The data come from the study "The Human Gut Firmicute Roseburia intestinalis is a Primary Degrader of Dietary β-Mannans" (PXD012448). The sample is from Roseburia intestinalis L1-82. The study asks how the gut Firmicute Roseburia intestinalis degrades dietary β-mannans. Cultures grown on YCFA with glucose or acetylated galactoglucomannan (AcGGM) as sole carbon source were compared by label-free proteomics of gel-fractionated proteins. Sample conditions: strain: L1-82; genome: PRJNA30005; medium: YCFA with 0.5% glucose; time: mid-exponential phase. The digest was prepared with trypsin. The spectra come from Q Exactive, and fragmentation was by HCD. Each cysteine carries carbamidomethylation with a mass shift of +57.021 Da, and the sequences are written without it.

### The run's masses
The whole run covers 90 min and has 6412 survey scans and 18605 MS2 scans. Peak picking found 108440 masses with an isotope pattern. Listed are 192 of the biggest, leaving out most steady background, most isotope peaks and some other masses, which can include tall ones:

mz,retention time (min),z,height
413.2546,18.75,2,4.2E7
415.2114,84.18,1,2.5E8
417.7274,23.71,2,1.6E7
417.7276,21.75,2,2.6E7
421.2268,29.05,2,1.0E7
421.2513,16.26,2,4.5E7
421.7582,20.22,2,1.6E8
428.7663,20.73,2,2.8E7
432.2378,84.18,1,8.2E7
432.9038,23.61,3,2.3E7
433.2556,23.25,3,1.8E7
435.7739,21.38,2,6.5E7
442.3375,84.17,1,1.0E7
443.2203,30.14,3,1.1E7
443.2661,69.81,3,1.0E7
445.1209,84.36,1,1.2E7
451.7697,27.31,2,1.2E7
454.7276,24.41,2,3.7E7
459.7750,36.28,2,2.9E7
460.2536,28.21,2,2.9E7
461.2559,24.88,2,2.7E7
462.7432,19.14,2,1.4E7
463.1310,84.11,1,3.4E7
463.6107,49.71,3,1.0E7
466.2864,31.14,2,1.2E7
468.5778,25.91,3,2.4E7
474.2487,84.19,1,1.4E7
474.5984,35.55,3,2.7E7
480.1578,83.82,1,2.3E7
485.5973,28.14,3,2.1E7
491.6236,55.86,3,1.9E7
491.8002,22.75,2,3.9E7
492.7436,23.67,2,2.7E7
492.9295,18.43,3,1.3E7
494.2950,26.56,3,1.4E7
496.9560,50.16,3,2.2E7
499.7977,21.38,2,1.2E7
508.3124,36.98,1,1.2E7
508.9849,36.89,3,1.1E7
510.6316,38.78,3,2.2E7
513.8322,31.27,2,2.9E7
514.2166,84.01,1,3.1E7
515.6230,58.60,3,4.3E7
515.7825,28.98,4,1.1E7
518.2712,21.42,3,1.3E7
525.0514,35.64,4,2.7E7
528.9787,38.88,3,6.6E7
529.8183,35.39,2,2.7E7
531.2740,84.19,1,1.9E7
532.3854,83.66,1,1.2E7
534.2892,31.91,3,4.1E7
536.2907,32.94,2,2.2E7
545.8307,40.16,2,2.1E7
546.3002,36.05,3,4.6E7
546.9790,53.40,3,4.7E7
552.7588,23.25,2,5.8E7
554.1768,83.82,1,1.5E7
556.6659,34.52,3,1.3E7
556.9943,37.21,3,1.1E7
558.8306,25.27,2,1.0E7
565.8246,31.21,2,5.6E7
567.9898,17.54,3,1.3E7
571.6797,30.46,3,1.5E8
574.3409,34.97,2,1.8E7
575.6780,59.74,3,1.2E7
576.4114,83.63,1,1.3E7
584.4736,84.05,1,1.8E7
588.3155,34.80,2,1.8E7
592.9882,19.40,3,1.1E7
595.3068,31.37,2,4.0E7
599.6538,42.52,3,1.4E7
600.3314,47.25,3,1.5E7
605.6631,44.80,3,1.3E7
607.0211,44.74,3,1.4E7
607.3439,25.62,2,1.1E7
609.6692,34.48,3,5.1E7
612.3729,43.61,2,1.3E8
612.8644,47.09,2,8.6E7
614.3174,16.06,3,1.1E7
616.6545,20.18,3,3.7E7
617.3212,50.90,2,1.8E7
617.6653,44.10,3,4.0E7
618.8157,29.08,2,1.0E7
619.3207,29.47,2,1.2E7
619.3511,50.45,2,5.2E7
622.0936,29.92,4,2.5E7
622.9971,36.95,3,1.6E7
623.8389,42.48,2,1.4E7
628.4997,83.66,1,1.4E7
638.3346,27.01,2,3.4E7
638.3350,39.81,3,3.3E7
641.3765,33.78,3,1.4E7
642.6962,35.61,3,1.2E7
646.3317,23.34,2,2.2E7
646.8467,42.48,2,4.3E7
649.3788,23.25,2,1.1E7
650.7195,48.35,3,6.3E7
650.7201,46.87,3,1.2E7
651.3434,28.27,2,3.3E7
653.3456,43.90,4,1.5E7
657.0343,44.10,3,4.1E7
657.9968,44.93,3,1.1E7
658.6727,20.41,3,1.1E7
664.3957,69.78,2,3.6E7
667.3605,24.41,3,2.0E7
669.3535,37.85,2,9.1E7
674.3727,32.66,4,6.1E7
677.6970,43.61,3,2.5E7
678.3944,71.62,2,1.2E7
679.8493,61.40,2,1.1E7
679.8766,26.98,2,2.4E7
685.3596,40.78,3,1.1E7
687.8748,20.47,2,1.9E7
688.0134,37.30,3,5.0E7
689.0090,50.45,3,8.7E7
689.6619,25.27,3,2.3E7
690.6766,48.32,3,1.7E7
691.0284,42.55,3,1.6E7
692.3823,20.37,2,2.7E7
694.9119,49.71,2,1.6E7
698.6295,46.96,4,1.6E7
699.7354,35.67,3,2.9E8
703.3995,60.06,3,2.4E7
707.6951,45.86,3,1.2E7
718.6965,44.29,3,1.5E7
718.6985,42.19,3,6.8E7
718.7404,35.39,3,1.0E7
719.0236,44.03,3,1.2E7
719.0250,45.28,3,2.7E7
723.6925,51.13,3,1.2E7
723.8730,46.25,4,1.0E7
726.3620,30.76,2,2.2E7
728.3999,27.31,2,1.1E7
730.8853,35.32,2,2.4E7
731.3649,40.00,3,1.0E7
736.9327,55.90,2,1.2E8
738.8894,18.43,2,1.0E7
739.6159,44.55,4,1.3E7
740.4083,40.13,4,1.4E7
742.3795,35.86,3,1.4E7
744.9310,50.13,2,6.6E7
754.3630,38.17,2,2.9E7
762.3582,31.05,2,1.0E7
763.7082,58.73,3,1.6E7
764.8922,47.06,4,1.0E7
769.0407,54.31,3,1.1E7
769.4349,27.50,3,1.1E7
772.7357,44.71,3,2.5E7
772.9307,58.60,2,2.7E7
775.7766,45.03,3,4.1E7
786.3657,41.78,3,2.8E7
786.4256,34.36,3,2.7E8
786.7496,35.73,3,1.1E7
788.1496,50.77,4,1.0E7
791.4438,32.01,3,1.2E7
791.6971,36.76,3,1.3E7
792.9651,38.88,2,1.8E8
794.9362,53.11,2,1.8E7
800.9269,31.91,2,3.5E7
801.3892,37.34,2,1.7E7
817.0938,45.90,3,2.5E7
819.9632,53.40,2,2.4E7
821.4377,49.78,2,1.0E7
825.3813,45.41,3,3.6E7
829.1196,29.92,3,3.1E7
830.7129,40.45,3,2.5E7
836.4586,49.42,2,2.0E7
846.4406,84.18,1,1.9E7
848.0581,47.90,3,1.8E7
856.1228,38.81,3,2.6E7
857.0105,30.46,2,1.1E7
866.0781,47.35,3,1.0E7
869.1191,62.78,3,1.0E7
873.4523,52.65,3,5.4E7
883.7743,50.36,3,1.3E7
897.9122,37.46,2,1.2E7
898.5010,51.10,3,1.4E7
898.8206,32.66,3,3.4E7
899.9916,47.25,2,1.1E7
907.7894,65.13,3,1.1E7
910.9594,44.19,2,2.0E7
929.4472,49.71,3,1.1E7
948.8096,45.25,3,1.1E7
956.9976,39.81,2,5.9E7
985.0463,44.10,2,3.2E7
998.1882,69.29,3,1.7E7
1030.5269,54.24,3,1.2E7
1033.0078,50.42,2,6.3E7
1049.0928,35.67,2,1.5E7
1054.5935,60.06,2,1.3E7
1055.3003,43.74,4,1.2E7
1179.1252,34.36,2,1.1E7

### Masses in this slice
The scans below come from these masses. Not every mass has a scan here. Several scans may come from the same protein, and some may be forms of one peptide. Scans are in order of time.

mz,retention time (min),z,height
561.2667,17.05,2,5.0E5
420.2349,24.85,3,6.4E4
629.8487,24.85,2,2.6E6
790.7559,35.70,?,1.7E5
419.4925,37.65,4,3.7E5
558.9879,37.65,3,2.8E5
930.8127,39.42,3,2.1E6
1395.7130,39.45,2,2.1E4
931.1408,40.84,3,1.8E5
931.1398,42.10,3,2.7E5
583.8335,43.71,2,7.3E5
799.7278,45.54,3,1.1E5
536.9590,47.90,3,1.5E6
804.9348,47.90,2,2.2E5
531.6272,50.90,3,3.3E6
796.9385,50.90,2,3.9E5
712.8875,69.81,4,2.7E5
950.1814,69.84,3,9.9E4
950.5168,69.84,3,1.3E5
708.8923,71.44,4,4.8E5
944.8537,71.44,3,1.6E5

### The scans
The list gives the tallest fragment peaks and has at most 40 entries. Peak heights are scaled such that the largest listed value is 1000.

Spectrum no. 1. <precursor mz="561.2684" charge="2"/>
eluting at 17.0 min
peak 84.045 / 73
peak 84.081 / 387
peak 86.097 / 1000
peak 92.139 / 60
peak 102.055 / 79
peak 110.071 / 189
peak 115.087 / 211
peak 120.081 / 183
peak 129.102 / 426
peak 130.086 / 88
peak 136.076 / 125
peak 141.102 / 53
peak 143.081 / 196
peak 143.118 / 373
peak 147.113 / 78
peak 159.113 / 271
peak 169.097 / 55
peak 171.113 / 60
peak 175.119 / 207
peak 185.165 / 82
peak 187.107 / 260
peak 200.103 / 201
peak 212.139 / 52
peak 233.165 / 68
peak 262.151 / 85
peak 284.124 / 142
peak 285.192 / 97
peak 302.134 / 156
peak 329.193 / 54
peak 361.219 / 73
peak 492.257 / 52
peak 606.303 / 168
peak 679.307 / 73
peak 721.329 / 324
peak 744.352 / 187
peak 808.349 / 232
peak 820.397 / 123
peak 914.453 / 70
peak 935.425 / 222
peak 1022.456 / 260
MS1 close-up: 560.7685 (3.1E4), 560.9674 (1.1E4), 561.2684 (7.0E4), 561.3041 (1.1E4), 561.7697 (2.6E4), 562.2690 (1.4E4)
Likeliest peptide: VSDVDNMVSR, probability 0.99
Peak identities: 175.119 (y1); 262.151 (y2); 361.219 (y3); 492.257 (y4); 606.303 (y5); 721.329 (y6); 820.397 (y7); 935.425 (y8); 1022.456 (y9); 187.107 (b2); 302.134 (b3); 169.097 (b2-H2O); 284.124 (b3-H2O); 159.113 (a2)

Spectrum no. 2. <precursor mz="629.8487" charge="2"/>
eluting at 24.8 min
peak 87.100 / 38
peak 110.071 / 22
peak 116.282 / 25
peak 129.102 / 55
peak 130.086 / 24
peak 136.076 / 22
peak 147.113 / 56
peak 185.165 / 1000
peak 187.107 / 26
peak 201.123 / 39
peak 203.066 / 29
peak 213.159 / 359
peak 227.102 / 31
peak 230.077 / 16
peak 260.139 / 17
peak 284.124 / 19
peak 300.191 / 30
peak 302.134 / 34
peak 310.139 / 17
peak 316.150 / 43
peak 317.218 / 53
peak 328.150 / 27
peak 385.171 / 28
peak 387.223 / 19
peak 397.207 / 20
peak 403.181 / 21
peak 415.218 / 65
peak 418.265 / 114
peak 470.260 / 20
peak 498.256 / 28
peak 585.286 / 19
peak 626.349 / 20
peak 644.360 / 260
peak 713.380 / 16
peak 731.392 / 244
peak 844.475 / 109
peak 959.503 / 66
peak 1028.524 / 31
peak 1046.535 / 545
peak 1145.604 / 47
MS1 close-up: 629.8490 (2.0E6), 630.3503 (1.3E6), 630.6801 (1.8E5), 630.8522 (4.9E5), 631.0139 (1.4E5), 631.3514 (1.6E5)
Likeliest peptide: IVSDISPETGLK, probability 0.99
Peak identities: 147.113 (y1); 317.218 (y3); 418.265 (y4); 644.360 (y6); 731.392 (y7); 844.475 (y8); 959.503 (y9); 1046.535 (y10); 1145.604 (y11); 213.159 (b2); 300.191 (b3); 415.218 (b4); 129.102 (y1-H2O); 130.086 (y1-NH3); 626.349 (y6-H2O); 713.380 (y7-H2O); 1028.524 (y10-H2O); 397.207 (b4-H2O); 185.165 (a2); 387.223 (a4); 187.107 (internal-VS); 201.123 (internal-IS); 203.066 (internal-SD); 227.102 (internal-PE); 284.124 (internal-VSD-H2O); 302.134 (internal-VSD); 310.139 (internal-PET-H2O); 316.150 (internal-SDI); 328.150 (internal-PET); 385.171 (internal-PETG); 403.181 (internal-SDIS); 498.256 (internal-PETGL)

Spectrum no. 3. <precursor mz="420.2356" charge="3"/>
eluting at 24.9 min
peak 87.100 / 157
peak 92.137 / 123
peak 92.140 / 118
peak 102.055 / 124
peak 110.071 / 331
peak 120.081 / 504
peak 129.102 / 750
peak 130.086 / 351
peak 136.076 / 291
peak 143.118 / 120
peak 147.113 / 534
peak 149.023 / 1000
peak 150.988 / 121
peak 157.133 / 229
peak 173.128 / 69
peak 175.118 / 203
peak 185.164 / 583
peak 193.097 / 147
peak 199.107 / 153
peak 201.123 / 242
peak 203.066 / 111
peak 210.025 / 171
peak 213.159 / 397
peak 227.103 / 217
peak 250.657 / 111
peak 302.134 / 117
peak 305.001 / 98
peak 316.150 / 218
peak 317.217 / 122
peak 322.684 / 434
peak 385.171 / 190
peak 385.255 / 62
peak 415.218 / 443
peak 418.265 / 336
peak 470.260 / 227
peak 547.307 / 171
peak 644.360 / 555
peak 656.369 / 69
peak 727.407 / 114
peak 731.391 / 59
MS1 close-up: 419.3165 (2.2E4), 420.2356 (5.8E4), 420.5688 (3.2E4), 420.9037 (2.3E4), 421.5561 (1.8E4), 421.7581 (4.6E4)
Same neutral mass as scan 2, in a different charge state and at about the same time. Recurring here: that scan's b2, b4, y1, y3, y4, y6 and y7.
Likeliest peptide: IVSDISPETGLK, probability 0.99
Peak identities: 147.113 (y1); 317.217 (y3); 418.265 (y4); 547.307 (y5); 644.360 (y6); 322.684 (y6++); 731.391 (y7); 213.159 (b2); 415.218 (b4); 129.102 (y1-H2O); 130.086 (y1-NH3); 201.123 (y4-NH3++); 185.164 (a2); 199.107 (internal-PE-CO); 203.066 (internal-SD); 227.103 (internal-PE); 302.134 (internal-VSD); 316.150 (internal-SDI); 385.171 (internal-PETG); 102.055 (Imm-E)

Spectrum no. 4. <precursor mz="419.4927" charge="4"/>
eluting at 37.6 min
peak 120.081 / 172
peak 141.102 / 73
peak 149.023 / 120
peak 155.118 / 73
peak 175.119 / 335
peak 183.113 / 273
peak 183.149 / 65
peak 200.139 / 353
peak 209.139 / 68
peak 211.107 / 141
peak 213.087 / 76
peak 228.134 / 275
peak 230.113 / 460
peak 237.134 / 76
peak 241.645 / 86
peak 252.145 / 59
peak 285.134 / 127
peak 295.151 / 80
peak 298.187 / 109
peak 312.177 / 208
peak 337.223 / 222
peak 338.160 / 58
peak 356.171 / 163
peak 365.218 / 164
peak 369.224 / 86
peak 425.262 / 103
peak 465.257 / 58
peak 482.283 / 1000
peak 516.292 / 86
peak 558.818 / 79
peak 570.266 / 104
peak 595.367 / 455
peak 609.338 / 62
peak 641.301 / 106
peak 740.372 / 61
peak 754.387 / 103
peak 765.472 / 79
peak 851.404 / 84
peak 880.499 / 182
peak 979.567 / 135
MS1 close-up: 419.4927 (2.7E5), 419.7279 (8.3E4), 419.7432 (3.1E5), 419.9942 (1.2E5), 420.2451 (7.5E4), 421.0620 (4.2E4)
Likeliest peptide: LNIAFHVDAVIGIHR, probability 0.99
Peak identities: 175.119 (y1); 312.177 (y2); 425.262 (y3); 482.283 (y4); 241.645 (y4++); 595.367 (y5); 298.187 (y5++); 765.472 (y7); 880.499 (y8); 979.567 (y9); 558.818 (y10++); 228.134 (b2); 295.151 (y2-NH3); 465.257 (y4-NH3); 211.107 (b2-NH3); 200.139 (a2); 209.139 (internal-HV-CO); 237.134 (internal-HV); 285.134 (internal-FH); 356.171 (internal-AFH); 120.081 (Imm-F)

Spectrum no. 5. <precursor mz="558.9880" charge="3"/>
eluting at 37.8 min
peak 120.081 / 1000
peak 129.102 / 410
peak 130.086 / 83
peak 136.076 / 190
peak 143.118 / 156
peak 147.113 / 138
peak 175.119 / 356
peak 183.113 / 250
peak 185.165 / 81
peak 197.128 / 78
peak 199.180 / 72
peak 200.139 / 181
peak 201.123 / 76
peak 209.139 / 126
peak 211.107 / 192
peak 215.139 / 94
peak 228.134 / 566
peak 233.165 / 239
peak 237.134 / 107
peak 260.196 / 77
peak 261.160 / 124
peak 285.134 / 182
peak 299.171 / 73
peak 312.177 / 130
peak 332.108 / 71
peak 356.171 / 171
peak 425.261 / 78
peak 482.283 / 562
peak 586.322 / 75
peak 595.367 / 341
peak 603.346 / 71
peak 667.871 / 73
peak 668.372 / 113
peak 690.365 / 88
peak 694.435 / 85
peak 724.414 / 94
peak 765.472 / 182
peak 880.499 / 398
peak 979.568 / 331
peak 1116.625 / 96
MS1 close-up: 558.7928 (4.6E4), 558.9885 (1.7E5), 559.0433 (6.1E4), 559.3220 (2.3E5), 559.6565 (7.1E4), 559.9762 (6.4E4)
The same neutral mass as scan 4, in a different charge state and at about the same time. Recurring here: that scan's y1, y2, y3, y4, y5, y7, y8 and y9.
Likeliest peptide: LNIAFHVDAVIGIHR, probability 0.99
Peak identities: 175.119 (y1); 312.177 (y2); 425.261 (y3); 482.283 (y4); 595.367 (y5); 694.435 (y6); 765.472 (y7); 880.499 (y8); 979.568 (y9); 1116.625 (y10); 667.871 (y12++); 724.414 (y13++); 228.134 (b2); 211.107 (b2-NH3); 200.139 (a2); 209.139 (internal-HV-CO); 237.134 (internal-HV); 285.134 (internal-FH); 299.171 (internal-NIA); 356.171 (internal-AFH); 120.081 (Imm-F); 668.372 (y12++ isotope)

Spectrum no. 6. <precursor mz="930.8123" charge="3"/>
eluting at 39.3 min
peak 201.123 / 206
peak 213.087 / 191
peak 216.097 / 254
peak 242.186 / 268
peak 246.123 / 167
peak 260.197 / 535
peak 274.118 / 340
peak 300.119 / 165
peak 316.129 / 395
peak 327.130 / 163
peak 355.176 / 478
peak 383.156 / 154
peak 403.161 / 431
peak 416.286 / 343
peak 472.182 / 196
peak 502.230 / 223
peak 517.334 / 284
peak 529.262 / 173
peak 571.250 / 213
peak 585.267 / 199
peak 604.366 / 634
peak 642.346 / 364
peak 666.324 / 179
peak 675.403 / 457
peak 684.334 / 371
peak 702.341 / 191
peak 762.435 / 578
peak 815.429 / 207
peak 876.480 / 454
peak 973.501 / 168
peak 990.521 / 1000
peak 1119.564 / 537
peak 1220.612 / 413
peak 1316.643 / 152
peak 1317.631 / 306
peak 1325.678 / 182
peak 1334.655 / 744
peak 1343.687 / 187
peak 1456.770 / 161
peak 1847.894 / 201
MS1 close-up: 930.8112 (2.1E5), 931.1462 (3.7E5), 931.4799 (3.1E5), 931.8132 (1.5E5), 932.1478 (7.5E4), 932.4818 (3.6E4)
Likeliest peptide: VSWESIIKPDSTINTENNSASTGVIK, probability 0.99
Peak identities: 260.197 (y2); 416.286 (y4); 517.334 (y5); 604.366 (y6); 675.403 (y7); 762.435 (y8); 876.480 (y9); 990.521 (y10); 1119.564 (y11); 1220.612 (y12); 1334.655 (y13); 1847.894 (y18); 502.230 (b4); 702.341 (b6); 815.429 (b7); 1343.687 (b12); 1456.770 (b13); 242.186 (y2-H2O); 973.501 (y10-NH3); 1316.643 (y13-H2O); 1317.631 (y13-NH3); 355.176 (b3-H2O); 571.250 (b5-H2O); 684.334 (b6-H2O); 1325.678 (b12-H2O); 201.123 (internal-SI); 213.087 (internal-PD); 216.097 (internal-NT); 246.123 (internal-SW-CO); 274.118 (internal-SW); 300.119 (internal-PDS); 316.129 (internal-WE); 403.161 (internal-SWE)

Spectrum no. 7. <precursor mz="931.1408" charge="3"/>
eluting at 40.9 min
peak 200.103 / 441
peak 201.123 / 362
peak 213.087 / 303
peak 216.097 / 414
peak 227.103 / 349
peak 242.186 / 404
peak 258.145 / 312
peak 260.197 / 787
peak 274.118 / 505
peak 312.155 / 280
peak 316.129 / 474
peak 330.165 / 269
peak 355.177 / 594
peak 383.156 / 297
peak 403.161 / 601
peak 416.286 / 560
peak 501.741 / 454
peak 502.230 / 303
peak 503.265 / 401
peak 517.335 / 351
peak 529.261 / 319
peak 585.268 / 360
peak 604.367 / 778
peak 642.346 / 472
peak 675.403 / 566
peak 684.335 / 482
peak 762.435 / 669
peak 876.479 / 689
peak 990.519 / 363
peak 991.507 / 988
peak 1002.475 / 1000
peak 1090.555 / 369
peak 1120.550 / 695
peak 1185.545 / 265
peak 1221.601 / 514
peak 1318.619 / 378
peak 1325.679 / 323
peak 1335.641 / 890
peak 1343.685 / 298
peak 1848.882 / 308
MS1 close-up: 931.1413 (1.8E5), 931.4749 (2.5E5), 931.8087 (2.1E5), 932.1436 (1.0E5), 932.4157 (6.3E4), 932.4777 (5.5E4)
Against scan 6, this peptide measures about 0.99 Da heavier. Recurring here: scan 6's b12, y2, y4, y5, y6, y7, y8 and y9. Moved by the same mass: scan 6's y10 to 991.507, y11 to 1120.550, y12 to 1221.601, y13 to 1335.641, y18 to 1848.882.
Likeliest peptide: VSWESIIKPDSTINTEN[Deamidated]NSASTGVIK, probability 0.90
Peak identities: 260.197 (y2); 416.286 (y4); 517.335 (y5); 604.367 (y6); 675.403 (y7); 762.435 (y8); 876.479 (y9); 991.507 (y10); 1120.550 (y11); 1221.601 (y12); 1335.641 (y13); 1848.882 (y18); 502.230 (b4); 1343.685 (b12); 242.186 (y2-H2O); 1318.619 (y13-NH3); 355.177 (b3-H2O); 684.335 (b6-H2O); 1325.679 (b12-H2O); 201.123 (internal-SI); 213.087 (internal-PD); 216.097 (internal-NT); 258.145 (internal-TGV); 274.118 (internal-SW); 312.155 (internal-ESI-H2O); 316.129 (internal-WE); 330.165 (internal-ESI); 403.161 (internal-SWE)

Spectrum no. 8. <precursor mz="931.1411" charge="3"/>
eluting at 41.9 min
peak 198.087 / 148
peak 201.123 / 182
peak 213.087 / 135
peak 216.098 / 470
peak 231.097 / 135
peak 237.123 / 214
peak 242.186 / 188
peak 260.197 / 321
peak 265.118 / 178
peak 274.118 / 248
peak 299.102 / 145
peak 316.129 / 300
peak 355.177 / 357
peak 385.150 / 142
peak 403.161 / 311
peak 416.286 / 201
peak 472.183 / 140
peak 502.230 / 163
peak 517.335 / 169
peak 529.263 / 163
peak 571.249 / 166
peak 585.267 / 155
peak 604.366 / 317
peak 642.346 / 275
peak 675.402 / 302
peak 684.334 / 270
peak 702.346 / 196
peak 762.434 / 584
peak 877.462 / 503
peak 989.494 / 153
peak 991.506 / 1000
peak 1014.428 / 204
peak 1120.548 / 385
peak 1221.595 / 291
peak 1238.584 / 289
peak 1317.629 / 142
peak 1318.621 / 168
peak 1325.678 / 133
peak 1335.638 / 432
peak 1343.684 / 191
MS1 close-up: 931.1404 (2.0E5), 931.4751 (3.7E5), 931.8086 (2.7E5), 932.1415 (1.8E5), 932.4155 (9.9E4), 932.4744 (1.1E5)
The same precursor as scan 7. A modification may sit on another residue here, which would move the fragments between the two sites. Shared peaks include scan 7's y5, y6, y7, y8, y10, y11, y12 and y13.
Likeliest peptide: VSWESIIKPDSTINTENN[Deamidated]SASTGVIK, probability 0.95
Peak identities: 260.197 (y2); 416.286 (y4); 517.335 (y5); 604.366 (y6); 675.402 (y7); 762.434 (y8); 877.462 (y9); 991.506 (y10); 1120.548 (y11); 1221.595 (y12); 1335.638 (y13); 502.230 (b4); 702.346 (b6); 1343.684 (b12); 242.186 (y2-H2O); 1317.629 (y13-H2O); 1318.621 (y13-NH3); 355.177 (b3-H2O); 571.249 (b5-H2O); 684.334 (b6-H2O); 1325.678 (b12-H2O); 198.087 (internal-NT-H2O); 201.123 (internal-SI); 213.087 (internal-PD); 216.098 (internal-NT); 231.097 (internal-TE); 274.118 (internal-SW); 316.129 (internal-WE); 385.150 (internal-SWE-H2O); 403.161 (internal-SWE)

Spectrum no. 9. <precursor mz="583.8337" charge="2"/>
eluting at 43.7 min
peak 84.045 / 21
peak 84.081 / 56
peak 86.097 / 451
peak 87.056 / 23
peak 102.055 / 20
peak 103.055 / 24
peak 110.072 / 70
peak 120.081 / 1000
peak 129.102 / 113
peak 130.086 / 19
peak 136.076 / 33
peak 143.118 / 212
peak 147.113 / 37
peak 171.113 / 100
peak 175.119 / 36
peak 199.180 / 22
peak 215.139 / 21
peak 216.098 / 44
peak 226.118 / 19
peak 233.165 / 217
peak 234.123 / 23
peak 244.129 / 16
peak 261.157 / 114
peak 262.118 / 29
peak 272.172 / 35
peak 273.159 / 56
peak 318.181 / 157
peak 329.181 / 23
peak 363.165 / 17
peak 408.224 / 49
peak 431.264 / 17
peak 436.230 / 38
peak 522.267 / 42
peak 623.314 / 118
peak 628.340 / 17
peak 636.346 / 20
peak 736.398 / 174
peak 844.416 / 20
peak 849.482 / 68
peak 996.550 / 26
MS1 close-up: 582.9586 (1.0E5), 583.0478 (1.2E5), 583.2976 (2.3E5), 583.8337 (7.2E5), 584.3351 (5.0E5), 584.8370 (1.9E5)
Likeliest peptide: GLFIITNFNK, probability 0.99
Peak identities: 147.113 (y1); 261.157 (y2); 408.224 (y3); 522.267 (y4); 623.314 (y5); 736.398 (y6); 849.482 (y7); 996.550 (y8); 171.113 (b2); 318.181 (b3); 431.264 (b4); 129.102 (y1-H2O); 130.086 (y1-NH3); 244.129 (y2-NH3); 143.118 (a2); 215.139 (internal-IT); 216.098 (internal-TN); 234.123 (internal-NF-CO); 262.118 (internal-NF); 329.181 (internal-ITN); 363.165 (internal-TNF); 84.081 (Imm-K-NH3); 86.097 (Imm-L/I); 87.056 (Imm-N); 120.081 (Imm-F)

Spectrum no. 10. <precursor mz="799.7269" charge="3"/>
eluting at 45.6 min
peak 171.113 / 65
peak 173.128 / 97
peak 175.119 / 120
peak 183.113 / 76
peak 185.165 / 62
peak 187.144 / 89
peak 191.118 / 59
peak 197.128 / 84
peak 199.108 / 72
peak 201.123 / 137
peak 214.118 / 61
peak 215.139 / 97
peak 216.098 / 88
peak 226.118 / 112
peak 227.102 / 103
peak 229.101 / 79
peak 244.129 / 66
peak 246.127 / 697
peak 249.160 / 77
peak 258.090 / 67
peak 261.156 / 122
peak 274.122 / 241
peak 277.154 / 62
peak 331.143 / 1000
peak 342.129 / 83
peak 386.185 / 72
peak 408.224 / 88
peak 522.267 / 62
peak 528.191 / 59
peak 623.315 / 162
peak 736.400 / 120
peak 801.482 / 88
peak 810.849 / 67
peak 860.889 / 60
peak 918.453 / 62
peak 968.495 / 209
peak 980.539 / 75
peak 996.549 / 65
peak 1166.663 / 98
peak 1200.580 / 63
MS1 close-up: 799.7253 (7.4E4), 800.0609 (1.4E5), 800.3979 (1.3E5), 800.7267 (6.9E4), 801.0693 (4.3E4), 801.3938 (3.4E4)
Compared with scan 9, the neutral mass is about 1230.51 Da heavier. The peaks in common include that scan's y2, y3, y4, y5, y6 and y8.
Likeliest peptide: CLGMPEDGENKGLFIITNFNK, probability 0.99
Peak identities: 261.156 (y2); 408.224 (y3); 522.267 (y4); 623.315 (y5); 736.400 (y6); 996.549 (y8); 1166.663 (y10); 968.495 (y17++); 274.122 (b2); 331.143 (b3); 244.129 (y2-NH3); 246.127 (a2); 171.113 (internal-LG); 187.144 (internal-IT-CO); 197.128 (internal-IT-H2O); 199.108 (internal-PE-CO); 215.139 (internal-IT); 216.098 (internal-TN); 227.102 (internal-PE); 229.101 (internal-MP); 342.129 (internal-PED); 528.191 (internal-PEDGE)

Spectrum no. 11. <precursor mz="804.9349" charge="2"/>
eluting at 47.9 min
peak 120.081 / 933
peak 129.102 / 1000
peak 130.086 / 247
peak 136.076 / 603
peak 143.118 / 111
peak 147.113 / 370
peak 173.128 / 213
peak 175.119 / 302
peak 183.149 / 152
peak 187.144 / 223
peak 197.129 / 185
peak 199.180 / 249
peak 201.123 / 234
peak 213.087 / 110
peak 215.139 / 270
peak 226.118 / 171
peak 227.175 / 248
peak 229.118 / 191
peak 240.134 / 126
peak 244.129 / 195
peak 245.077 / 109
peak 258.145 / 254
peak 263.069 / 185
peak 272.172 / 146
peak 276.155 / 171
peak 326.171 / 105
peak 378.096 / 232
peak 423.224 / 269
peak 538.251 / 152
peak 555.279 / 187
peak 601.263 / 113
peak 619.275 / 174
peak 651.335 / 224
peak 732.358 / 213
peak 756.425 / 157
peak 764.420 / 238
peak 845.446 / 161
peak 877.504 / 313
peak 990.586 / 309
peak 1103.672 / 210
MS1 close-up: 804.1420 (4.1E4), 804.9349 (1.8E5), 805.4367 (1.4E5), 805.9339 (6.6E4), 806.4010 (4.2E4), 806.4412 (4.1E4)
Likeliest peptide: M[Oxidation]DDKLIIILDFEK, probability 0.99
Peak identities: 147.113 (y1); 276.155 (y2); 423.224 (y3); 538.251 (y4); 651.335 (y5); 764.420 (y6); 877.504 (y7); 990.586 (y8); 1103.672 (y9); 263.069 (b2); 378.096 (b3); 619.275 (b5); 732.358 (b6); 845.446 (b7); 129.102 (y1-H2O); 130.086 (y1-NH3); 258.145 (y2-H2O); 555.279 (b5-CH4SO); 601.263 (b5-H2O); 199.180 (internal-LI-CO); 201.123 (internal-LD-CO); 227.175 (internal-LI); 229.118 (internal-LD); 244.129 (internal-DK); 120.081 (Imm-F)

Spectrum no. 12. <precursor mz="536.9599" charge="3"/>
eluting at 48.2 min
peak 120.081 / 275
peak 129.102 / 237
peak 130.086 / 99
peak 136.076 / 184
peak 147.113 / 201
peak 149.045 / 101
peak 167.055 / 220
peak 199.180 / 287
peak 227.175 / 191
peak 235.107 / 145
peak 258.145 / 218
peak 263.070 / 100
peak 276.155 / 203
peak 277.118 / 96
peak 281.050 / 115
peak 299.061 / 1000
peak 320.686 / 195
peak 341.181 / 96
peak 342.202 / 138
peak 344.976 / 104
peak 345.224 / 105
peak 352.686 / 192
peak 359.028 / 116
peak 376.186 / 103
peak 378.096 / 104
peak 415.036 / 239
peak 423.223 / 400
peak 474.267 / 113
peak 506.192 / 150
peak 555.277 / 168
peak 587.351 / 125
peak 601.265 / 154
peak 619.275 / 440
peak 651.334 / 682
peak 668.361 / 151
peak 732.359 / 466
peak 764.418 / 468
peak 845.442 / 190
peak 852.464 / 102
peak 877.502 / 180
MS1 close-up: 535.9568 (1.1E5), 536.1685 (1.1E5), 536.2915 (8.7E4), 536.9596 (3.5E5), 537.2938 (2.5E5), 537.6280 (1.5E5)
The same neutral mass as scan 11, in a different charge state and at about the same time. The peaks in common include that scan's b6, b7, y1, y2, y3, y5, y6 and y7.
Likeliest peptide: M[Oxidation]DDKLIIILDFEK, probability 0.99
Peak identities: 147.113 (y1); 276.155 (y2); 423.223 (y3); 651.334 (y5); 764.418 (y6); 877.502 (y7); 263.070 (b2); 378.096 (b3); 506.192 (b4); 619.275 (b5); 732.359 (b6); 845.442 (b7); 129.102 (y1-H2O); 130.086 (y1-NH3); 258.145 (y2-H2O); 555.277 (b5-CH4SO); 601.265 (b5-H2O); 668.361 (b6-CH4SO); 199.180 (internal-LI-CO); 227.175 (internal-LI); 277.118 (internal-FE); 342.202 (internal-ILD); 376.186 (internal-LDF); 120.081 (Imm-F)

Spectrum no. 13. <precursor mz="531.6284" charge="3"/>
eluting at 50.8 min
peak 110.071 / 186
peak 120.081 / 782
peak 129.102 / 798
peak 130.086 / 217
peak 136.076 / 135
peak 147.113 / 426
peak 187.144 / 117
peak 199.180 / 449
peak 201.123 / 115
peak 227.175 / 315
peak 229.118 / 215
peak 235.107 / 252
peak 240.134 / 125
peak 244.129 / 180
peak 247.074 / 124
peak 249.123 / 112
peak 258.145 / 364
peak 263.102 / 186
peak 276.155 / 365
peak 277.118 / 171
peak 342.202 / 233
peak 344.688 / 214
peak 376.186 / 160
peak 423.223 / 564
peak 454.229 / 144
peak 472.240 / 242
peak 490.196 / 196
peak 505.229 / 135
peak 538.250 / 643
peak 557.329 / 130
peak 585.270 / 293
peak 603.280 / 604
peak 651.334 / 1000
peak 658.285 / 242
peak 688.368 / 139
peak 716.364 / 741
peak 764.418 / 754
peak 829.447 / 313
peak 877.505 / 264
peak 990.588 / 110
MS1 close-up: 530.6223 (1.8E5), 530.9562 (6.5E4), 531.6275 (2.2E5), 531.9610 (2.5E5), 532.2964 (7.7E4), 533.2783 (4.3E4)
Compared with scan 11, the neutral mass is about 15.99 Da lighter. Shared peaks include scan 11's y1, y2, y3, y4, y5, y6, y7 and y8. Shifted by that mass: scan 11's b2 to 247.074, b5 to 603.280, b6 to 716.364, b7 to 829.447.
Likeliest peptide: MDDKLIIILDFEK, probability 0.99
Peak identities: 147.113 (y1); 276.155 (y2); 423.223 (y3); 538.250 (y4); 651.334 (y5); 764.418 (y6); 877.505 (y7); 990.588 (y8); 247.074 (b2); 490.196 (b4); 603.280 (b5); 716.364 (b6); 829.447 (b7); 129.102 (y1-H2O); 130.086 (y1-NH3); 258.145 (y2-H2O); 585.270 (b5-H2O); 688.368 (a6); 199.180 (internal-LI-CO); 201.123 (internal-LD-CO); 227.175 (internal-LI); 229.118 (internal-LD); 235.107 (internal-DF-CO); 244.129 (internal-DK); 249.123 (internal-FE-CO); 263.102 (internal-DF); 277.118 (internal-FE); 342.202 (internal-ILD); 376.186 (internal-LDF); 472.240 (internal-DDKL); 505.229 (internal-LDFE); 120.081 (Imm-F)

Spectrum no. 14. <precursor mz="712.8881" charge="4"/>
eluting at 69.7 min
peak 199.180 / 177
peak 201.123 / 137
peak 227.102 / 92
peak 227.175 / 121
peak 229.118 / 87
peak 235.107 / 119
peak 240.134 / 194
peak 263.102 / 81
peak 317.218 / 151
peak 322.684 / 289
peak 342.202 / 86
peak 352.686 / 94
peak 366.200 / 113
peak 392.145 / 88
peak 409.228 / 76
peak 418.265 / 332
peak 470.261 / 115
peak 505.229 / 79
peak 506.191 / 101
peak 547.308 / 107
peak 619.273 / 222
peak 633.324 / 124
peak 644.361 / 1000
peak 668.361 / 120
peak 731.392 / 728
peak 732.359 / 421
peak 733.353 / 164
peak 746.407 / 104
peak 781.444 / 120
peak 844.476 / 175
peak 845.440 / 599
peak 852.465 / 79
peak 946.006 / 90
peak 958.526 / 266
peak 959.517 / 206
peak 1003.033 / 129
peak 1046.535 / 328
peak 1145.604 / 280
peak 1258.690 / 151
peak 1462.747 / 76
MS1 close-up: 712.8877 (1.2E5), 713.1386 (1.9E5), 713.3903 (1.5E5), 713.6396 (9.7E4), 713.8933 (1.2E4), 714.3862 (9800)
Compared with scan 12, the neutral mass is about 1239.67 Da heavier. The peaks in common include that scan's b4, b5, b6 and b7.
Likeliest peptide: M[Oxidation]DDKLIIILDFEKIVSDISPETGLK, probability 0.99
Peak identities: 317.218 (y3); 418.265 (y4); 547.308 (y5); 644.361 (y6); 322.684 (y6++); 731.392 (y7); 366.200 (y7++); 844.476 (y8); 1046.535 (y10); 1145.604 (y11); 1258.690 (y12); 946.006 (y17++); 506.191 (b4); 619.273 (b5); 732.359 (b6); 845.440 (b7); 958.526 (b8); 1462.747 (b12); 852.465 (b14++); 1003.033 (b17++); 201.123 (y4-NH3++); 668.361 (b6-CH4SO); 781.444 (b7-CH4SO); 199.180 (internal-LI-CO); 227.102 (internal-PE); 227.175 (internal-LI); 229.118 (internal-LD); 235.107 (internal-DF-CO); 263.102 (internal-DF); 342.202 (internal-ILD); 392.145 (internal-DFE); 505.229 (internal-LDFE)

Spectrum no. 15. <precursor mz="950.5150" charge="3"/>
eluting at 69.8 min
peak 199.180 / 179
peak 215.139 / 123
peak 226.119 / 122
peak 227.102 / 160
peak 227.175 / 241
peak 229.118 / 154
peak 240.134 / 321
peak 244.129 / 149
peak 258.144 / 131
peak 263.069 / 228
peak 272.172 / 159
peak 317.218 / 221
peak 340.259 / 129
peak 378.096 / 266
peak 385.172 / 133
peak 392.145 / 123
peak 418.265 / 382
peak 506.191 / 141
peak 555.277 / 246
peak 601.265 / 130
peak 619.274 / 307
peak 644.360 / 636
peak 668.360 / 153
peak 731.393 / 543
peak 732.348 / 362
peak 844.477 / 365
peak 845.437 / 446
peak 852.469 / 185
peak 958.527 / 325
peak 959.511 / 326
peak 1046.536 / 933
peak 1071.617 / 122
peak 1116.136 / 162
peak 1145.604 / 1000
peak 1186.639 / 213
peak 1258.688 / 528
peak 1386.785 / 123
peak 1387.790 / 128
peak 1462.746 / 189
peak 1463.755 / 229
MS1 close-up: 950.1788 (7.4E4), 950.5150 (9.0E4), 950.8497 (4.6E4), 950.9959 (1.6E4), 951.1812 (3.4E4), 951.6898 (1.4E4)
Likeliest peptide: M[Oxidation]DDKLIIILDFEKIVSDISPETGLK isolated at M+1, probability 0.99
Peak identities: 317.218 (y3); 418.265 (y4); 644.360 (y6); 731.393 (y7); 844.477 (y8); 959.511 (y9); 1046.536 (y10); 1145.604 (y11); 1258.688 (y12); 1386.785 (y13); 263.069 (b2); 378.096 (b3); 506.191 (b4); 619.274 (b5); 845.437 (b7); 958.527 (b8); 1071.617 (b9); 1186.639 (b10); 1462.746 (b12); 852.469 (b14++); 555.277 (b5-CH4SO); 601.265 (b5-H2O); 668.360 (b6-CH4SO); 199.180 (internal-LI-CO); 227.102 (internal-PE); 227.175 (internal-LI); 229.118 (internal-LD); 240.134 (internal-EK-H2O); 244.129 (internal-DK); 258.144 (internal-EK); 340.259 (internal-LII); 385.172 (internal-PETG); 392.145 (internal-DFE); 1387.790 (y13 isotope); 1463.755 (b12 isotope)

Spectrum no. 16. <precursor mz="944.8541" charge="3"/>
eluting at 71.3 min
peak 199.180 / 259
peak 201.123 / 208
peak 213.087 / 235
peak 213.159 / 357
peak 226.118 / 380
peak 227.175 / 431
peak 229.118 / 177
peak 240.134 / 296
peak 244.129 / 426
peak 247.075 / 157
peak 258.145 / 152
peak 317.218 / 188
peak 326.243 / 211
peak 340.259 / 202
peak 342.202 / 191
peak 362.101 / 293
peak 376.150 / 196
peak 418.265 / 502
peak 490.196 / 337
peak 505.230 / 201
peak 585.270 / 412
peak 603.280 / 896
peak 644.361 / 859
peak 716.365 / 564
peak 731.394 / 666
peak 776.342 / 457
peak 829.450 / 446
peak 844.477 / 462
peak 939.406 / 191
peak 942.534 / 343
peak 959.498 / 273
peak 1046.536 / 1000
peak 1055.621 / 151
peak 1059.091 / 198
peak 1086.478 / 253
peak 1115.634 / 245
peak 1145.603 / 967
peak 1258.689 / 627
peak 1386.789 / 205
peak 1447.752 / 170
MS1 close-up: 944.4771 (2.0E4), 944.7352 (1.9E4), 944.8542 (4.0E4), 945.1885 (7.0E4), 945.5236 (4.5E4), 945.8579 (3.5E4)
Against scan 14, the neutral mass is about 15.98 Da lighter. Shared peaks include scan 14's y3, y4, y6, y7, y8, y10, y11 and y12. Moved by the same mass: that scan's b4 to 490.196, b5 to 603.280, b6 to 716.365, b7 to 829.450, b8 to 942.534.
Likeliest peptide: MDDKLIIILDFEKIVSDISPETGLK, probability 0.99
Peak identities: 317.218 (y3); 418.265 (y4); 644.361 (y6); 731.394 (y7); 844.477 (y8); 959.498 (y9); 1046.536 (y10); 1145.603 (y11); 1258.689 (y12); 1386.789 (y13); 1059.091 (y19++); 1115.634 (y20++); 247.075 (b2); 362.101 (b3); 490.196 (b4); 603.280 (b5); 716.365 (b6); 829.450 (b7); 942.534 (b8); 1055.621 (b9); 201.123 (y4-NH3++); 585.270 (b5-H2O); 199.180 (internal-LI-CO); 213.159 (internal-IV); 227.175 (internal-LI); 229.118 (internal-LD); 240.134 (internal-EK-H2O); 244.129 (internal-DK); 258.145 (internal-EK); 340.259 (internal-LII); 342.202 (internal-ILD); 505.230 (internal-LDFE)

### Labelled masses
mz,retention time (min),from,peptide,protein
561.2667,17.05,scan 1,VSDVDNMVSR,cheV
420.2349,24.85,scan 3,IVSDISPETGLK,cheV
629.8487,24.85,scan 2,IVSDISPETGLK,cheV
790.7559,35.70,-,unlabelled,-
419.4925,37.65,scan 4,LNIAFHVDAVIGIHR,cheV
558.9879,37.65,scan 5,LNIAFHVDAVIGIHR,cheV
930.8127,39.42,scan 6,VSWESIIKPDSTINTENNSASTGVIK,cheV
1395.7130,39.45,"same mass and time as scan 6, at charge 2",VSWESIIKPDSTINTENNSASTGVIK,cheV
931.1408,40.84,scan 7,VSWESIIKPDSTINTEN[Deamidated]NSASTGVIK,cheV
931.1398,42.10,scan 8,VSWESIIKPDSTINTENN[Deamidated]SASTGVIK,cheV
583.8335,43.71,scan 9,GLFIITNFNK,cheV
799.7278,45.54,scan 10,CLGMPEDGENKGLFIITNFNK,cheV
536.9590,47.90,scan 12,M[Oxidation]DDKLIIILDFEK,cheV
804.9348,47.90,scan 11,M[Oxidation]DDKLIIILDFEK,cheV
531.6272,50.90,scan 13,MDDKLIIILDFEK,cheV
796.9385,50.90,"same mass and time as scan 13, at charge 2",MDDKLIIILDFEK,cheV
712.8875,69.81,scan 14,M[Oxidation]DDKLIIILDFEKIVSDISPETGLK,cheV
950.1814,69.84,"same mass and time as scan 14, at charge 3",M[Oxidation]DDKLIIILDFEKIVSDISPETGLK,cheV
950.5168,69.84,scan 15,M[Oxidation]DDKLIIILDFEKIVSDISPETGLK isolated at M+1,cheV
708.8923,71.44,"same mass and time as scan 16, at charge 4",MDDKLIIILDFEKIVSDISPETGLK,cheV
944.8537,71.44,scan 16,MDDKLIIILDFEKIVSDISPETGLK,cheV

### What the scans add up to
- Scans 1, 2, 3, 4, 5, 6, 7, 8, 9, 10, 11, 12, 13, 14, 15 and 16: 8 peptides of Stage 0 sporulation protein A homolog (cheV, C7G6V9). These scans cover residues 71-167 of its 302 residues.